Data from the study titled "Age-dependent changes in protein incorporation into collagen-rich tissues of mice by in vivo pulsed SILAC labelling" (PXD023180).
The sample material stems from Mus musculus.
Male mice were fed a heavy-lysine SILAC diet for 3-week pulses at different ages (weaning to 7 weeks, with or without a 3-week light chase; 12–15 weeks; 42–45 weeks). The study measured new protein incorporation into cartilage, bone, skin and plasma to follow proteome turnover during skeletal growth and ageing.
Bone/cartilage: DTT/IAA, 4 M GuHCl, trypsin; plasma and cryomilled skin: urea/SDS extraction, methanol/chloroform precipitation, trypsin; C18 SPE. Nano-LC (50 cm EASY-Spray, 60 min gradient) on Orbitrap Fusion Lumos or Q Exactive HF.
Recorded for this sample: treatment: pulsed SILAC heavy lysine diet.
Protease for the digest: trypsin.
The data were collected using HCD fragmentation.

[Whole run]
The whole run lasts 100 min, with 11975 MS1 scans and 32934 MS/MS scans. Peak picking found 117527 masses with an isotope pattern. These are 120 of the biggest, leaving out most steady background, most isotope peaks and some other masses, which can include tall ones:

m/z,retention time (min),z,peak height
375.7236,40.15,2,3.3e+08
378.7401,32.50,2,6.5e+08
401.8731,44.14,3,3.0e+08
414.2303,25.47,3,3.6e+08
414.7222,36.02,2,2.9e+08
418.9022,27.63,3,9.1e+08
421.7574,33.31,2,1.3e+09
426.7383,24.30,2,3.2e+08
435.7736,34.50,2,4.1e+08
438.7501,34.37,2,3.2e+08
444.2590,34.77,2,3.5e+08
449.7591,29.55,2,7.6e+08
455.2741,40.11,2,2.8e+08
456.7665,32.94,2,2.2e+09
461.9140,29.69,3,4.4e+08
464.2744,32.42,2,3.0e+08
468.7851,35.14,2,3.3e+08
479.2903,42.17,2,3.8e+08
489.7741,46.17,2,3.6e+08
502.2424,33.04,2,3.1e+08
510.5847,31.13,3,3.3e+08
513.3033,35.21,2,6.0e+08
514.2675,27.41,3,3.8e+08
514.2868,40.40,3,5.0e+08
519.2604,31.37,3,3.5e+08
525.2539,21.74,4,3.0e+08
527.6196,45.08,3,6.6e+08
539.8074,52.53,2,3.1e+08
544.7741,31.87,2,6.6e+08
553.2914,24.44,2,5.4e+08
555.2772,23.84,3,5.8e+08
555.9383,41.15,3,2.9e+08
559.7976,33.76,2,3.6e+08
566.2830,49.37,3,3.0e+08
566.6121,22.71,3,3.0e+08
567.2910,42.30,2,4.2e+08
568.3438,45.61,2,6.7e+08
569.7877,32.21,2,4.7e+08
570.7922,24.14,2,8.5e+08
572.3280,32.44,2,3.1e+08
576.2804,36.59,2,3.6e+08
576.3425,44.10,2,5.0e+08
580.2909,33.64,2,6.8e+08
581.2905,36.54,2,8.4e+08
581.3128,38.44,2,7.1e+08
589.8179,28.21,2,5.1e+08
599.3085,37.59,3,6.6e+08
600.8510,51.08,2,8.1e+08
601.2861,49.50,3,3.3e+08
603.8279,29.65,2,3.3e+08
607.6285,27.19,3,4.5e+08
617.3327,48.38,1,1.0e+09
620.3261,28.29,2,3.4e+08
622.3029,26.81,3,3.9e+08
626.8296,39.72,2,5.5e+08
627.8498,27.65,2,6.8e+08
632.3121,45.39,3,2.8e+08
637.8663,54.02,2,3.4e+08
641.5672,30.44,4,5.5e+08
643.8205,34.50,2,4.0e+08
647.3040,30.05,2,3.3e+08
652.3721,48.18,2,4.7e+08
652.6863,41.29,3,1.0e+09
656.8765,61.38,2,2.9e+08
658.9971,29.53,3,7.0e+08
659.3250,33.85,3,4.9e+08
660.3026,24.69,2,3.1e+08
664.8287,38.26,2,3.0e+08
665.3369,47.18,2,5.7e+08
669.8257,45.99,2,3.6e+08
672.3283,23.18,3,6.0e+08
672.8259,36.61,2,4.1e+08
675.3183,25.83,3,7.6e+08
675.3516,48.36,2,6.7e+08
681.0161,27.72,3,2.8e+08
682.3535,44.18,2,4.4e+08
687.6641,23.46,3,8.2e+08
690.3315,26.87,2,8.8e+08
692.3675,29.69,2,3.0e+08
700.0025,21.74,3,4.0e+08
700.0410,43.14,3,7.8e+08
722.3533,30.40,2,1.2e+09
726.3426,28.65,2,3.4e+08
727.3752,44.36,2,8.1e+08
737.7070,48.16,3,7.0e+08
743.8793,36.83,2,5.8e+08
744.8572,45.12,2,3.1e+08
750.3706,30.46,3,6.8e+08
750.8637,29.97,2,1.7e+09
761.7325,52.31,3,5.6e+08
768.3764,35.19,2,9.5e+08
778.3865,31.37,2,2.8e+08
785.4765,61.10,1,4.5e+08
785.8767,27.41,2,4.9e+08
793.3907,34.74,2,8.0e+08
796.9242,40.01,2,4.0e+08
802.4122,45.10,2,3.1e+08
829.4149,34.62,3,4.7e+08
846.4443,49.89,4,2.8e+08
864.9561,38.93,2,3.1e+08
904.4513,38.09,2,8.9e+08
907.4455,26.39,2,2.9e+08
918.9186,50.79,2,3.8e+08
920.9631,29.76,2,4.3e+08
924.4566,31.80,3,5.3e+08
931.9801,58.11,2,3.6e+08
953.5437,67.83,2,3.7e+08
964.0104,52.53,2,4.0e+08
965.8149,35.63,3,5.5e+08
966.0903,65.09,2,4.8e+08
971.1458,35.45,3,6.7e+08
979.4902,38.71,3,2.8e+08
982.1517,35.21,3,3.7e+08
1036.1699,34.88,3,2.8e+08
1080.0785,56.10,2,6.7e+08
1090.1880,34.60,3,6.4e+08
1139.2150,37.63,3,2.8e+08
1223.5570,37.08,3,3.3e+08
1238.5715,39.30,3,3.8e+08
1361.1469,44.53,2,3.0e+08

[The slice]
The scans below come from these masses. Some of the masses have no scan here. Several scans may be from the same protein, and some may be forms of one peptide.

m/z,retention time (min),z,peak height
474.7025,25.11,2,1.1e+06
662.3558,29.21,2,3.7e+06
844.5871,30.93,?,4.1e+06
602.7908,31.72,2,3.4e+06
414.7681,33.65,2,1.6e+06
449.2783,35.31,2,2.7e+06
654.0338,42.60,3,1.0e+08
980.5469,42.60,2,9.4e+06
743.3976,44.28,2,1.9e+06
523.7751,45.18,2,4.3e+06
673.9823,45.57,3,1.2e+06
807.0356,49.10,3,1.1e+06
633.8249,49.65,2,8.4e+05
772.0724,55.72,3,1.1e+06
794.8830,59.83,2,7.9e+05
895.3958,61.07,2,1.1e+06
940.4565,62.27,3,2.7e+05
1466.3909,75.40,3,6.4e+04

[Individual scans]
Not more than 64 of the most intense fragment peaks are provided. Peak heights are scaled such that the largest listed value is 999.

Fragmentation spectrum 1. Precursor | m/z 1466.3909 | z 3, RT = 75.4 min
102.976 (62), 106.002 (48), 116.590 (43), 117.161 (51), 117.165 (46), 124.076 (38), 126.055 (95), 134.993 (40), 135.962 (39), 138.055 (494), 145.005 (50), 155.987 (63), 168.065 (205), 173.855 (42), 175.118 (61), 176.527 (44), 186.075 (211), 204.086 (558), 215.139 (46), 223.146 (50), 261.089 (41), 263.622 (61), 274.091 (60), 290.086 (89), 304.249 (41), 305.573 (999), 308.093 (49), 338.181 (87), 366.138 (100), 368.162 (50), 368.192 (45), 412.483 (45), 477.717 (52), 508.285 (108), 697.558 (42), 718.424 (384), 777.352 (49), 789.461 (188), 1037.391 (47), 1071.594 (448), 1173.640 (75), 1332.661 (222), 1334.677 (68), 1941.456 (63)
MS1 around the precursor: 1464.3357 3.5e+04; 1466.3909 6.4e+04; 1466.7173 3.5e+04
Proposed sequence: FSLSDNVEEGSWSASVLDQQDNVLSLQLC[Carbamidomethyl]TPANAPIGLYR with an M+3 precursor
Estimated confidence: weak
From: Protein-glutamine gamma-glutamyltransferase 2 (Tgm2, P21981), if the peptide is right
Ions assigned: 175.118 y1 | 338.181 y2 | 508.285 y4 | 718.424 y6 | 789.461 y7 | 1071.594 y10 | 1332.661 y12

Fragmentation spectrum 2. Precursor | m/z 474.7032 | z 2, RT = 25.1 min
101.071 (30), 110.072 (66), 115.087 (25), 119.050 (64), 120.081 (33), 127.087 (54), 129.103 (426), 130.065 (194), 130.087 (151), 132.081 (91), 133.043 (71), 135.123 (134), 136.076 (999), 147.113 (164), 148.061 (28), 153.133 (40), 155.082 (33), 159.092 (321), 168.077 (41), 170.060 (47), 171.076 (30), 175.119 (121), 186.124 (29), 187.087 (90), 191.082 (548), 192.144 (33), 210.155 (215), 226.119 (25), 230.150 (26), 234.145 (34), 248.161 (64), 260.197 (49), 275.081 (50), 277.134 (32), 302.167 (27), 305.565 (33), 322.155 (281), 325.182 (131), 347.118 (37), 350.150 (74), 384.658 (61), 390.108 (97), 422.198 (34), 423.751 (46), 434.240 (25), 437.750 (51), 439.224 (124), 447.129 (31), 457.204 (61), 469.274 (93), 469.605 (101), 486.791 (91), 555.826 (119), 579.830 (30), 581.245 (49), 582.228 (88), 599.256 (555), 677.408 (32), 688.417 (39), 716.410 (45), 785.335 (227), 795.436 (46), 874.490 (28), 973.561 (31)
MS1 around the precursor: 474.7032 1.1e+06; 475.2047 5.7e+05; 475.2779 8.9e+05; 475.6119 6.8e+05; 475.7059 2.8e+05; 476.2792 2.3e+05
Proposed sequence: YWC[Carbamidomethyl]NDGK[Label:13C(6)]
Estimated confidence: very strong
From: Lysozyme C-2 (Lyz2, P08905) (or a close relative)
Ions assigned: 133.043 immonium C(cam) | 135.123 y1-H2O | 136.076 immonium Y | 153.133 y1 | 159.092 immonium W | 192.144 y2-H2O | 210.155 y2 | 275.081 C[Carbamidomethyl]N internal | 322.155 a2 | 325.182 y3 | 347.118 WC[Carbamidomethyl] internal | 350.150 b2 | 384.658 y6-NH3++ | 390.108 C[Carbamidomethyl]ND internal | 422.198 y4-NH3 | 439.224 y4 | 447.129 C[Carbamidomethyl]NDG internal | 581.245 y5-H2O | 582.228 y5-NH3 | 599.256 y5 | 785.335 y6

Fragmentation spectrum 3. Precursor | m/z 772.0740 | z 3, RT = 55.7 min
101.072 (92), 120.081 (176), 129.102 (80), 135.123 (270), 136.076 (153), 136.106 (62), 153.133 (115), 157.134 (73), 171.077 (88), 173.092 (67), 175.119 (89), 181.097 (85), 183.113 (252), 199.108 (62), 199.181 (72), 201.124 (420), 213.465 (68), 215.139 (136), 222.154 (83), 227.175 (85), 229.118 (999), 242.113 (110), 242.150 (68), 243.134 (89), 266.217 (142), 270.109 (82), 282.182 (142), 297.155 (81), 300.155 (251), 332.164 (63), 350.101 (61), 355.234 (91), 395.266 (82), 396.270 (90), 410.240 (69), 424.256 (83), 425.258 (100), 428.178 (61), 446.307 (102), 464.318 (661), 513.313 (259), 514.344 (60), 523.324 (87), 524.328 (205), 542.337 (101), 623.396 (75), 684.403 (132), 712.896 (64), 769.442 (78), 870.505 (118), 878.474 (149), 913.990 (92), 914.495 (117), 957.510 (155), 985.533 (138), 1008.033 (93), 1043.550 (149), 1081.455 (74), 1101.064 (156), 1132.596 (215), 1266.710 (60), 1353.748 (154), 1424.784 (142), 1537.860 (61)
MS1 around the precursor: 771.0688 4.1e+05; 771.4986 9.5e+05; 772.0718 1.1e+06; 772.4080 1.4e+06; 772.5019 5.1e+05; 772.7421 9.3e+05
Proposed sequence: IDATSASMLASK[Label:13C(6)]FDVSGYPTIK[Label:13C(6)]
Estimated confidence: very strong
From: Protein disulfide-isomerase A4 (Pdia4, P08003)
Ions assigned: 120.081 immonium F | 135.123 y1-H2O | 136.076 immonium Y | 136.106 y1-NH3 | 153.133 y1 | 173.092 AT internal | 181.097 PT-H2O internal | 199.108 PT internal | 201.124 a2 | 215.139 TI internal | 222.154 SK[Label:13C(6)] internal | 229.118 b2 | 266.217 y2 | 300.155 b3 | 332.164 SML internal | 446.307 y4-H2O | 464.318 y4 | 684.403 y6 | 712.896 y13++ | 769.442 y14++ | 870.505 y8 | 878.474 y16++ | 913.990 y17++ | 914.495 y17++ M+1 | 957.510 y18++ | 985.533 y9 | 1008.033 y19++ | 1043.550 y20++ | 1101.064 y21++ | 1132.596 y10 | 1266.710 y11 | 1353.748 y12 | 1424.784 y13 | 1537.860 y14

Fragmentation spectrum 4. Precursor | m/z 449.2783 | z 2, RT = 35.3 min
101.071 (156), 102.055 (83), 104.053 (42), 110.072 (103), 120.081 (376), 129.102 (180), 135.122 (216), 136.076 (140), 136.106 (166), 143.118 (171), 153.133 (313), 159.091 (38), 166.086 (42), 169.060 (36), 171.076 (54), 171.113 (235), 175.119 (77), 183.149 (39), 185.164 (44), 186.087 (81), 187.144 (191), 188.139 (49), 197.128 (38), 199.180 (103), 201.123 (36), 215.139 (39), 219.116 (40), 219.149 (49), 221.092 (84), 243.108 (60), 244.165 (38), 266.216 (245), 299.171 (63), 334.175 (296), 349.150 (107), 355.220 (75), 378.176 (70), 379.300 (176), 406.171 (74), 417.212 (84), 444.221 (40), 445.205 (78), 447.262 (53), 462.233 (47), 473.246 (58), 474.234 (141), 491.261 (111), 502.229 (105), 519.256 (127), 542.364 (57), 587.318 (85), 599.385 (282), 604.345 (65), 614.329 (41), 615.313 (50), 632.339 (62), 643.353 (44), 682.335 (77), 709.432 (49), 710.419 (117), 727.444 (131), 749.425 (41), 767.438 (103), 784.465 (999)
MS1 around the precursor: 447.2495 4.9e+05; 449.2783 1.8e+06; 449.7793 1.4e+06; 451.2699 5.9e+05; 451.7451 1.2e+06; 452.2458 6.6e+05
Proposed sequence: IGQGYLIK[Label:13C(6)]
Estimated confidence: very strong
From: Large ribosomal subunit protein uL3 (Rpl3, P27659)
Ions assigned: 101.071 immonium Q | 135.122 y1-H2O | 136.076 immonium Y | 136.106 y1-NH3 | 143.118 a2 | 153.133 y1 | 171.113 b2 | 186.087 GQ internal | 221.092 GY internal | 243.108 GQG internal | 266.216 y2 | 299.171 b3 | 334.175 GYL internal | 349.150 QGY internal | 379.300 y3 | 406.171 GQGY internal | 447.262 GYLI internal | 462.233 QGYL internal | 491.261 a5 | 502.229 b5-NH3 | 519.256 b5 | 542.364 y4 | 599.385 y5 | 604.345 a6 | 614.329 b6-H2O | 615.313 b6-NH3 | 632.339 b6 | 710.419 y6-NH3 | 727.444 y6 | 767.438 y7-NH3 | 784.465 y7

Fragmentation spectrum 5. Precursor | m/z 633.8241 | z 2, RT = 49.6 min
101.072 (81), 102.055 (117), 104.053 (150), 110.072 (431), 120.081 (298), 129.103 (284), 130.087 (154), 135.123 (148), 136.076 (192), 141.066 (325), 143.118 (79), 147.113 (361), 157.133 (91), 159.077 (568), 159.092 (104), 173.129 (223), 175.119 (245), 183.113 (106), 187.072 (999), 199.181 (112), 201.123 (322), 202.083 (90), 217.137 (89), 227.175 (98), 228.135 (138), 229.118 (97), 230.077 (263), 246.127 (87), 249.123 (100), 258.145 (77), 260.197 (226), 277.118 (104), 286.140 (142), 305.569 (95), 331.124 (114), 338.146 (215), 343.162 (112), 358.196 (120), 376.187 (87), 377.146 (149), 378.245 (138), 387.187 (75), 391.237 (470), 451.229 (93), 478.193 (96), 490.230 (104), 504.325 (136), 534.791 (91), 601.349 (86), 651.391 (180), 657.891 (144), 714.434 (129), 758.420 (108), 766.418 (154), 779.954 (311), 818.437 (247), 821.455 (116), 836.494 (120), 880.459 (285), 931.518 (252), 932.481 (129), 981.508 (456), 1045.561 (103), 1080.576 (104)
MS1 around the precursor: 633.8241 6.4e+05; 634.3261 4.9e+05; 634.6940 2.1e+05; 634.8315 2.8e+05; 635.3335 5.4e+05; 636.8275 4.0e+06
Proposed sequence: GEVTNDFIMLK
Estimated confidence: very strong
From: Large ribosomal subunit protein uL3 (Rpl3, P27659)
Ions assigned: 102.055 immonium E | 104.053 immonium M | 120.081 immonium F | 129.103 y1-H2O | 130.087 y1-NH3 | 147.113 y1 | 159.077 a2 | 173.129 VT-CO internal | 183.113 VT-H2O internal | 187.072 b2 | 201.123 VT internal | 202.083 ND-CO internal | 229.118 EV internal | 230.077 ND internal | 258.145 a3 | 260.197 y2 | 286.140 b3 | 331.124 TND internal | 376.187 DFI internal | 377.146 NDF internal | 387.187 b4 | 391.237 y3 | 478.193 TNDF internal | 490.230 NDFI internal | 504.325 y4 | 651.391 y5 | 766.418 y6 | 880.459 y7 | 981.508 y8 | 1080.576 y9

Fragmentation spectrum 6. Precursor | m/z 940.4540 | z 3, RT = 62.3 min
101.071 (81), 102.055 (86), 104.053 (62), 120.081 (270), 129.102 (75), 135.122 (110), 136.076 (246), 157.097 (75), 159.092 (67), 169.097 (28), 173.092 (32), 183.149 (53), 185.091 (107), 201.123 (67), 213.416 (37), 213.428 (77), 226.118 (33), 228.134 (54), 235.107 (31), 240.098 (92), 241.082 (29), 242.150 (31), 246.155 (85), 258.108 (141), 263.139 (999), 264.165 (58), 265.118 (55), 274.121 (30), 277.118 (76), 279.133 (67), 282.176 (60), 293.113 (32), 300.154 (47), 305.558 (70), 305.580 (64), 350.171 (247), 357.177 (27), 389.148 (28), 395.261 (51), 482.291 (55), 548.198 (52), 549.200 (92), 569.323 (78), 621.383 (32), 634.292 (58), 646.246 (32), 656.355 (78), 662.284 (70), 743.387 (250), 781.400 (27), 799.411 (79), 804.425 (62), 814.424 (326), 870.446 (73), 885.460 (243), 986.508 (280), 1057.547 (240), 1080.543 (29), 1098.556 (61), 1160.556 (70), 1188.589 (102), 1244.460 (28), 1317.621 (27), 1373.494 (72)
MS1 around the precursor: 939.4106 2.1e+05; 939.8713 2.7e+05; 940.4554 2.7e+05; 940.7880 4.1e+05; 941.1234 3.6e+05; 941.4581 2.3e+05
Proposed sequence: EK[Label:13C(6)]LC[Carbamidomethyl]YVALDFEQEMATAASSSSLEK[Label:13C(6)]
Estimated confidence: very strong
From: Actin, cytoplasmic 2 (Actg1, P63260) (or a close relative)
Ions assigned: 101.071 immonium Q | 102.055 a1 | 104.053 immonium M | 120.081 immonium F | 135.122 y1-H2O | 136.076 immonium Y | 173.092 AT internal | 201.123 SL internal | 240.098 EQ-H2O internal | 246.155 b2-H2O | 258.108 EQ internal | 263.139 YV internal | 264.165 b2 | 274.121 LC[Carbamidomethyl] internal | 277.118 FE internal | 282.176 y2 | 300.154 ALD internal | 389.148 QEM internal | 395.261 y3 | 482.291 y4 | 569.323 y5 | 656.355 y6 | 743.387 y7 | 781.400 b6-H2O | 799.411 b6 | 814.424 y8 | 870.446 b7 | 885.460 y9 | 986.508 y10 | 1057.547 y11 | 1080.543 b9-H2O | 1098.556 b9 | 1188.589 y12 | 1317.621 y13

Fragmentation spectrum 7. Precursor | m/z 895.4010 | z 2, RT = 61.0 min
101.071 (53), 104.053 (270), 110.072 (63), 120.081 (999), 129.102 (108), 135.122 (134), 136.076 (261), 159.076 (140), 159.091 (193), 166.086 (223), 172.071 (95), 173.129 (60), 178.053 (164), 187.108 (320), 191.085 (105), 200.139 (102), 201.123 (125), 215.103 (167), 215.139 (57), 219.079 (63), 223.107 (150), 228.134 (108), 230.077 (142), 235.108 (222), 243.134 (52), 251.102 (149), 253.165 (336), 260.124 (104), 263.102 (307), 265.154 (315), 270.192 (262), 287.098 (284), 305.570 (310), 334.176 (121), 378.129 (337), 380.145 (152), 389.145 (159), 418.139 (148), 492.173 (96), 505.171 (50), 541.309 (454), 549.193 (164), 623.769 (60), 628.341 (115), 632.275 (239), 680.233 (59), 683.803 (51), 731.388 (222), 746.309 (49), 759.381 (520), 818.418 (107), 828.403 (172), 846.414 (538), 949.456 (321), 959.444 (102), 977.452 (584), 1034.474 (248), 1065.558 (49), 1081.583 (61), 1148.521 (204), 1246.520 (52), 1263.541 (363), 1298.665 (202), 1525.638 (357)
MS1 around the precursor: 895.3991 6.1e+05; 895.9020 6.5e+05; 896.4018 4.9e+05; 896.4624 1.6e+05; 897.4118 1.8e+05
Proposed sequence: IRVGDSMSMGNDFDVF
Estimated confidence: very strong
From: Protein-glutamine gamma-glutamyltransferase 2 (Tgm2, P21981)
Ions assigned: 104.053 immonium M | 120.081 immonium F | 166.086 y1 | 172.071 GN internal | 187.108 DV-CO internal | 191.085 SM-CO internal | 215.103 DV internal | 219.079 SM internal | 230.077 ND internal | 235.108 DF-CO internal | 253.165 b2-NH3 | 263.102 DF internal | 265.154 y2 | 270.192 b2 | 287.098 GND internal | 378.129 DFD internal | 418.139 MGND internal | 492.173 NDFD internal | 541.309 b5 | 623.769 b12-NH3++ | 628.341 b6 | 632.275 b12++ | 731.388 a7 | 759.381 b7 | 818.418 a8 | 828.403 b8-H2O | 846.414 b8 | 949.456 a9 | 959.444 b9-H2O | 977.452 b9 | 1034.474 b10 | 1148.521 b11 | 1246.520 b12-NH3 | 1263.541 b12 | 1525.638 b14

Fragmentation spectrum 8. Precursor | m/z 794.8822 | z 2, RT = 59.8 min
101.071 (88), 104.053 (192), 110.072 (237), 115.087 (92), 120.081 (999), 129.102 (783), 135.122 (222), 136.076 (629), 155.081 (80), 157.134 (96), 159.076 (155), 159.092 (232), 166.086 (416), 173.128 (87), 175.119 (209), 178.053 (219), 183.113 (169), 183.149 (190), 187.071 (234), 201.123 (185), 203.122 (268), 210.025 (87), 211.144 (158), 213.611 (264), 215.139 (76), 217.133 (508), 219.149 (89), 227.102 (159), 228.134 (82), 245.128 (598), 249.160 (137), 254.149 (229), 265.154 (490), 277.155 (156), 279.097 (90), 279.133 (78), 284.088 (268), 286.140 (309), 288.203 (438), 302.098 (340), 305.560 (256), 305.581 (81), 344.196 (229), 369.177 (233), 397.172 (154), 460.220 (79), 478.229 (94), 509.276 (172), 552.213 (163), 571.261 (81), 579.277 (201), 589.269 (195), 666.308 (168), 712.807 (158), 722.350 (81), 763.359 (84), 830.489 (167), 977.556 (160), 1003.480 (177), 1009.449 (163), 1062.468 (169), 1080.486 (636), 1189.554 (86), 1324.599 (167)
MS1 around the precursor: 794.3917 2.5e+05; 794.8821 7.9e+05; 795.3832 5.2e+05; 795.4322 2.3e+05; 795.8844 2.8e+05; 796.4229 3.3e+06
Proposed sequence: EGDLSTKYDAPFVF
Estimated confidence: very strong
From: Protein-glutamine gamma-glutamyltransferase 2 (Tgm2, P21981)
Ions assigned: 120.081 immonium F | 136.076 immonium Y | 159.076 a2 | 166.086 y1 | 187.071 b2 | 265.154 y2 | 284.088 b3-H2O | 286.140 GDL internal | 302.098 b3 | 344.196 PFV internal | 397.172 b4-H2O | 478.229 KYDA internal | 509.276 y4 | 579.277 y10-NH3++ | 589.269 b11++ | 1009.449 b9 | 1062.468 b10-H2O | 1080.486 b10 | 1324.599 b12

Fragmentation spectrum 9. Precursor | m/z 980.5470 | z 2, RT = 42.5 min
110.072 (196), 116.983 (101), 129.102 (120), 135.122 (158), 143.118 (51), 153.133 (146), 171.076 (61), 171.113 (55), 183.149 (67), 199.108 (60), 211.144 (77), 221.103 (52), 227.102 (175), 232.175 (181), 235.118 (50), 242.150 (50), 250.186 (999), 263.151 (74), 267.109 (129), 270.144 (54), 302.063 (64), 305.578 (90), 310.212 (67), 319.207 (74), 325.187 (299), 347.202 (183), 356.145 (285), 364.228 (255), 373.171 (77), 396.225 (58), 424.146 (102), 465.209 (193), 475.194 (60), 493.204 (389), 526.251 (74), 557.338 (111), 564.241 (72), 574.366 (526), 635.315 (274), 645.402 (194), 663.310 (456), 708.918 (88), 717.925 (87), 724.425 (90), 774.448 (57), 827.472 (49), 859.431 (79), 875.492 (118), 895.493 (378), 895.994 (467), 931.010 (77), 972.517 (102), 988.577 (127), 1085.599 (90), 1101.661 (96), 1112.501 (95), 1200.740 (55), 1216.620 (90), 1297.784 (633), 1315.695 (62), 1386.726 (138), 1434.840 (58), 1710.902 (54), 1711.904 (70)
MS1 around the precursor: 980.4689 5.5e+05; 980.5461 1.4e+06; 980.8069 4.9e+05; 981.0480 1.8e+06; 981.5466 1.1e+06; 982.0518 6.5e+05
Proposed sequence: VAPEEHPVLLTEAPLNPK[Label:13C(6)]
Estimated confidence: very strong
From: Actin, cytoplasmic 2 (Actg1, P63260) (or a close relative)
Ions assigned: 110.072 immonium H | 135.122 y1-H2O | 143.118 a2 | 153.133 y1 | 171.113 b2 | 183.149 PL-CO internal | 199.108 PE-CO internal | 211.144 PL internal | 227.102 PE internal | 232.175 y2-H2O | 235.118 HP internal | 250.186 y2 | 267.109 EH internal | 310.212 PVL internal | 325.187 PLN internal | 347.202 y3-NH3 | 356.145 PEE internal | 364.228 y3 | 396.225 APLN internal | 493.204 PEEH internal | 526.251 b5 | 557.338 y5-NH3 | 574.366 y5 | 635.315 a6 | 645.402 y6 | 663.310 b6 | 708.918 y13-H2O++ | 717.925 y13++ | 774.448 y7 | 859.431 b8 | 875.492 y8 | 895.493 y16++ | 895.994 y16++ M+1 | 931.010 y17++ | 972.517 b9 | 988.577 y9 | 1085.599 b10 | 1101.661 y10 | 1200.740 y11 | 1297.784 y12 | 1315.695 b12 | 1386.726 b13 | 1434.840 y13 | 1710.902 b16 | 1711.904 b16 M+1

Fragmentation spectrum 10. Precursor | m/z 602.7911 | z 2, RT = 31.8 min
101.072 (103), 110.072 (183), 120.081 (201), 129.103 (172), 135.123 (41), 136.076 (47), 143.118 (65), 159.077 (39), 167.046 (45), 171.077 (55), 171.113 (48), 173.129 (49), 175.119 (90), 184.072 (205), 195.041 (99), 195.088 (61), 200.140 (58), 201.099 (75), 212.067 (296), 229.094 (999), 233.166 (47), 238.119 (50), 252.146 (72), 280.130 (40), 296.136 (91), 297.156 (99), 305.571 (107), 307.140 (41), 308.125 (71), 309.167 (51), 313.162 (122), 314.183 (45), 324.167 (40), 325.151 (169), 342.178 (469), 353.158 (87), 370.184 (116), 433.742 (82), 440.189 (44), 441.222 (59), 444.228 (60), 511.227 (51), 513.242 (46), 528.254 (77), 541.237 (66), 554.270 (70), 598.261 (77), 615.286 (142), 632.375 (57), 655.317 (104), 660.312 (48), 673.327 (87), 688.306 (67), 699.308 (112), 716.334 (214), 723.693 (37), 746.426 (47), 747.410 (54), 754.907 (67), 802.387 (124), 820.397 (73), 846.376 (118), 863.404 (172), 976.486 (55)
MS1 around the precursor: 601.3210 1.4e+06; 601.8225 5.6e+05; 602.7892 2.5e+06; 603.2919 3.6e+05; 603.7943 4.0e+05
Proposed sequence: no reliable match

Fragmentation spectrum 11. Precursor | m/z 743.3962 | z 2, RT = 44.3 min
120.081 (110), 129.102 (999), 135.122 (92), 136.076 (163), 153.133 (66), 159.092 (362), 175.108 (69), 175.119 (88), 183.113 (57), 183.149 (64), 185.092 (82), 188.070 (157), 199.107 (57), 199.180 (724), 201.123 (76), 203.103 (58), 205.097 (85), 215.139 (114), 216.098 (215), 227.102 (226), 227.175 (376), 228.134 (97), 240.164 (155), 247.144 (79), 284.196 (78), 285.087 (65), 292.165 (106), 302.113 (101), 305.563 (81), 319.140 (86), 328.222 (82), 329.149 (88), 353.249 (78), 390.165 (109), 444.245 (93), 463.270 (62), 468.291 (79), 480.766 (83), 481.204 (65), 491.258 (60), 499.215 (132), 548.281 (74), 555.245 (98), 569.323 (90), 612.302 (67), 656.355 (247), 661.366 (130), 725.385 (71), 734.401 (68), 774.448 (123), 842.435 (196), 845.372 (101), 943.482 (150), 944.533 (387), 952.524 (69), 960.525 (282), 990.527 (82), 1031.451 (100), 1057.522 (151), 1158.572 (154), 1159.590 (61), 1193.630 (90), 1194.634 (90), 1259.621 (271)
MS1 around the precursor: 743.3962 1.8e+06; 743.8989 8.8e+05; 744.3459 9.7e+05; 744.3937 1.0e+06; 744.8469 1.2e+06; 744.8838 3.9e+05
Proposed sequence: ILTTNTWSSELSK[Label:13C(6)]
Estimated confidence: very strong
From: UDP-glucose 6-dehydrogenase (Ugdh, O70475)
Ions assigned: 135.122 y1-H2O | 153.133 y1 | 159.092 immonium W | 199.180 a2 | 227.175 b2 | 240.164 y2 | 328.222 b3 | 353.249 y3 | 569.323 y5 | 656.355 y6 | 842.435 y7 | 943.482 y8 | 1057.522 y9 | 1158.572 y10 | 1259.621 y11

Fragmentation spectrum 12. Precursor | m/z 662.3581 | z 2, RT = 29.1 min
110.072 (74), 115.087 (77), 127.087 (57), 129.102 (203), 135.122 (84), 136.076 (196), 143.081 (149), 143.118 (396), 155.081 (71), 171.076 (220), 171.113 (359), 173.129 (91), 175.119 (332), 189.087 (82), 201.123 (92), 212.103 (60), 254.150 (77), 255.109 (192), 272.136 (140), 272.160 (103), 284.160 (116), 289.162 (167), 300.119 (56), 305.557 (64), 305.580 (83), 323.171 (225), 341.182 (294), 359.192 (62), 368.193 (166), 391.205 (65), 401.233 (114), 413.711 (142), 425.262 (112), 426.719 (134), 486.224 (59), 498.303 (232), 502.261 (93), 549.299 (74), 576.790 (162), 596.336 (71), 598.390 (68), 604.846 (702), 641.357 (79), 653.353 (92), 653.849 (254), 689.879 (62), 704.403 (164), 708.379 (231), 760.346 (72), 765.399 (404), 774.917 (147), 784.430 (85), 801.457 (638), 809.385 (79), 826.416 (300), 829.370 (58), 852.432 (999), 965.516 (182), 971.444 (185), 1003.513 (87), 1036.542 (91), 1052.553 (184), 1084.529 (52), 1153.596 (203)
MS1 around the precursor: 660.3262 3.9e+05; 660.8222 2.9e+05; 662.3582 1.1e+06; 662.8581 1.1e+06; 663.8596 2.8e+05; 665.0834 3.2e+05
Proposed sequence: AVTSISGPGEHLR
Estimated confidence: strong
From: Thrombospondin-3 (Thbs3, Q05895)
Ions assigned: 110.072 immonium H | 127.087 GP-CO internal | 143.118 a2 | 155.081 GP internal | 171.076 TS-H2O internal | 171.113 b2 | 173.129 VT-CO internal | 175.119 y1 | 189.087 TS internal | 201.123 VT internal | 212.103 GPG internal | 254.150 b3-H2O | 272.160 b3 | 341.182 b4-H2O | 359.192 b4 | 425.262 y3 | 426.719 y8++ | 653.353 parent-H2O++ | 708.379 y6 | 765.399 y7 | 852.432 y8 | 965.516 y9 | 1052.553 y10 | 1153.596 y11

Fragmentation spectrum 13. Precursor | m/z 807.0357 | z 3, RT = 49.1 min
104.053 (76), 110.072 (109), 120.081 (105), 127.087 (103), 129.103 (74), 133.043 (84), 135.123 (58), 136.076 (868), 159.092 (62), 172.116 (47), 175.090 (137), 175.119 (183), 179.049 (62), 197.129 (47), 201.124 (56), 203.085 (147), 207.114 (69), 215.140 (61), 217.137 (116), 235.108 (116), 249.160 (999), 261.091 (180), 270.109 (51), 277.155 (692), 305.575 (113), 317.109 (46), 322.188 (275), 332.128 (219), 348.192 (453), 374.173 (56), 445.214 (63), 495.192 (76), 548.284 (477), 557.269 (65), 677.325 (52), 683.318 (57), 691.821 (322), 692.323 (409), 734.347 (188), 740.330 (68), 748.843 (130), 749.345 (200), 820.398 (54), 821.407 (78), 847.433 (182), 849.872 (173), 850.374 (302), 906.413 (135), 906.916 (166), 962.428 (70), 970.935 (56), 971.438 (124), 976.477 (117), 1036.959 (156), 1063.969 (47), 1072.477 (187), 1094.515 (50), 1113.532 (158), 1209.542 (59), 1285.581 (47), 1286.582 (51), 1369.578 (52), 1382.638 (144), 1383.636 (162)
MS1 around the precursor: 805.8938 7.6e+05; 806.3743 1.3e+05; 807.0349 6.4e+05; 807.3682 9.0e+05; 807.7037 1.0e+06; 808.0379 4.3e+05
Proposed sequence: IYAMEISDNPGDHELGEPEFR
Estimated confidence: very strong
From: Adipocyte enhancer-binding protein 1 (Aebp1, Q640N1)
Ions assigned: 104.053 immonium M | 110.072 immonium H | 120.081 immonium F | 136.076 immonium Y | 175.090 AM-CO internal | 175.119 y1 | 201.124 IS internal | 203.085 AM internal | 207.114 YA-CO internal | 235.108 YA internal | 249.160 a2 | 261.091 ME internal | 270.109 PGD internal | 277.155 b2 | 317.109 SDN internal | 322.188 y2 | 332.128 AME internal | 348.192 b3 | 374.173 MEI internal | 445.214 AMEI internal | 495.192 YAME internal | 548.284 y4 | 557.269 y9++ | 677.325 y5 | 691.821 y12++ | 692.323 y12++ M+1 | 734.347 y6 | 740.330 y13-NH3++ | 748.843 y13++ | 749.345 y13++ M+1 | 847.433 y7 | 849.872 y15++ | 850.374 y15++ M+1 | 906.413 y16++ | 906.916 y16++ M+1 | 962.428 y17-NH3++ | 970.935 y17++ | 971.438 y17++ M+1 | 976.477 y8 | 1113.532 y9 | 1285.581 y11 | 1286.582 y11 M+1 | 1382.638 y12 | 1383.636 y12 M+1

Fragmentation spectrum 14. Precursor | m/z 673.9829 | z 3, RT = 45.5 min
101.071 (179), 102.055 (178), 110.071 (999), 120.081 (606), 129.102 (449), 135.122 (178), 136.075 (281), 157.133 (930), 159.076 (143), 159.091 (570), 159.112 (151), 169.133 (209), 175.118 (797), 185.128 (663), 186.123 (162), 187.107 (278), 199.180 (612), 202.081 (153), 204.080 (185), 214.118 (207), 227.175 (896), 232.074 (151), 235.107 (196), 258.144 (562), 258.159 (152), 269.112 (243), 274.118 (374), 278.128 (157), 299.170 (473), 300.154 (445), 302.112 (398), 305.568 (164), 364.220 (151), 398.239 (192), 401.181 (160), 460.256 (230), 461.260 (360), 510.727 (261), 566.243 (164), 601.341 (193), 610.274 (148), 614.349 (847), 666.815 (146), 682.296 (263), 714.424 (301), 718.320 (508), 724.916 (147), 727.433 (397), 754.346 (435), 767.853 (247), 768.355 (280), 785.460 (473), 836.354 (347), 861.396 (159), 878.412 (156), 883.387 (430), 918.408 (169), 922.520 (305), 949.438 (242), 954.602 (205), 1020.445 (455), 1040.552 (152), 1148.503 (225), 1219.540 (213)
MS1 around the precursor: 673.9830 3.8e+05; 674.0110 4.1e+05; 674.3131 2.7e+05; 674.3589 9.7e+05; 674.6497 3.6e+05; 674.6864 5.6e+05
Proposed sequence: LADWVCLAQHESNYNTR
Estimated confidence: very strong
From: Lysozyme C-2 (Lyz2, P08905) (or a close relative)
Ions assigned: 101.071 immonium Q | 102.055 immonium E | 110.071 immonium H | 136.075 immonium Y | 157.133 a2 | 159.091 immonium W | 175.118 y1 | 185.128 b2 | 300.154 b3 | 401.181 DWV internal | 510.727 y8++ | 566.243 y9-NH3++ | 610.274 y10++ | 666.815 y11++ | 718.320 y12++ | 754.346 y6 | 767.853 y13++ | 768.355 y13++ M+1 | 883.387 y7 | 918.408 y15++ | 1020.445 y8 | 1148.503 y9 | 1219.540 y10

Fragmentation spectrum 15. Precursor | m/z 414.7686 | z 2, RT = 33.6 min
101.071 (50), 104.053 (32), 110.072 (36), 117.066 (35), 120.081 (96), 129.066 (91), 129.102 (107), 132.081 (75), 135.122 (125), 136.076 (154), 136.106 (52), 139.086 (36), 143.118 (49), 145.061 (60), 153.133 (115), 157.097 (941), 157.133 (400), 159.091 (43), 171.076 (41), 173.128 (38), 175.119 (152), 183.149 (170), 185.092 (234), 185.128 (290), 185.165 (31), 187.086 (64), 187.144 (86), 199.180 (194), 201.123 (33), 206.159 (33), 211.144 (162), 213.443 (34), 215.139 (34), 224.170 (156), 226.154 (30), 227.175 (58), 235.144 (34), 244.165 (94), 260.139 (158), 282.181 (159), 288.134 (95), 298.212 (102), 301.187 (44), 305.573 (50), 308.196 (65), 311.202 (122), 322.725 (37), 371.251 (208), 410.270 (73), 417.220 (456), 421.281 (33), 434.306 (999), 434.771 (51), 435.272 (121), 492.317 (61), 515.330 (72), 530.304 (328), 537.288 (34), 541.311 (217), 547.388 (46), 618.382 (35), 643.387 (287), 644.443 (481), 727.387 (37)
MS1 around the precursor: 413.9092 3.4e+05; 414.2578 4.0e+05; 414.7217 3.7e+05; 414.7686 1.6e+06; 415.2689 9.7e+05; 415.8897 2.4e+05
Proposed sequence: SPPIPLAK[Label:13C(6)]
Estimated confidence: very strong
From: Protein disulfide-isomerase A4 (Pdia4, P08003)
Ions assigned: 135.122 y1-H2O | 136.106 y1-NH3 | 153.133 y1 | 157.097 a2 | 185.092 b2 | 206.159 y2-H2O | 224.170 y2 | 282.181 PLA internal | 308.196 PPI internal | 322.725 y6++ | 371.251 y7++ | 421.281 PIPL internal | 434.306 y4 | 492.317 PIPLA internal | 547.388 y5 | 644.443 y6

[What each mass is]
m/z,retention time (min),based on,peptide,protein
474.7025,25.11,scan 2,YWC[Carbamidomethyl]NDGK[Label:13C(6)],Lyz2 (or a close relative)
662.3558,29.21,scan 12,AVTSISGPGEHLR,Thbs3
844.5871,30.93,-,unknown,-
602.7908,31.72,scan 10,unknown,-
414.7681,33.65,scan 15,SPPIPLAK[Label:13C(6)],Pdia4
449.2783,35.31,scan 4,IGQGYLIK[Label:13C(6)],Rpl3
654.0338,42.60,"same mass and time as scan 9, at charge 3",VAPEEHPVLLTEAPLNPK[Label:13C(6)],Actg1 (or a close relative)
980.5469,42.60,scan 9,VAPEEHPVLLTEAPLNPK[Label:13C(6)],Actg1 (or a close relative)
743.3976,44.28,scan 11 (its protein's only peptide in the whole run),ILTTNTWSSELSK[Label:13C(6)],Ugdh (rests on one peptide)
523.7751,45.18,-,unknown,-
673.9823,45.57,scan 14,LADWVCLAQHESNYNTR,Lyz2 (or a close relative)
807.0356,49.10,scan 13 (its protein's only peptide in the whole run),IYAMEISDNPGDHELGEPEFR,Aebp1 (rests on one peptide)
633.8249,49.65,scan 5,GEVTNDFIMLK,Rpl3
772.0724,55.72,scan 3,IDATSASMLASK[Label:13C(6)]FDVSGYPTIK[Label:13C(6)],Pdia4
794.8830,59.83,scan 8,EGDLSTKYDAPFVF,Tgm2
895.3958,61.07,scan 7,IRVGDSMSMGNDFDVF,Tgm2
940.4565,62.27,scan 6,EK[Label:13C(6)]LC[Carbamidomethyl]YVALDFEQEMATAASSSSLEK[Label:13C(6)],Actg1 (or a close relative)
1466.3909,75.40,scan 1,FSLSDNVEEGSWSASVLDQQDNVLSLQLC[Carbamidomethyl]TPANAPIGLYR with an M+3 precursor (uncertain),"Tgm2, if the peptide is right"

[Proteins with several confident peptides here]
- Scans 2 and 14: 2 peptides of Lysozyme C-2 (Lyz2, P08905). These scans cover residues 43-59 and 81-87 of its 148 residues. Each could also come from a close relative.
- Scans 3 and 15: 2 peptides of Protein disulfide-isomerase A4 (Pdia4, P08003). These scans cover residues 113-134 and 220-227 of its 638 residues.
- Scans 4 and 5: 2 peptides of Large ribosomal subunit protein uL3 (Rpl3, P27659). These scans cover residues 287-294 and 324-334 of its 403 residues.
- Scans 6 and 9: 2 peptides of Actin, cytoplasmic 2 (Actg1, P63260). These scans cover residues 96-113 and 214-238 of its 375 residues. Each could also come from a close relative.
- Scans 7 and 8: 2 peptides of Protein-glutamine gamma-glutamyltransferase 2 (Tgm2, P21981). These scans cover residues 381-394 and 477-492 of its 686 residues. Scan 1 may belong here too.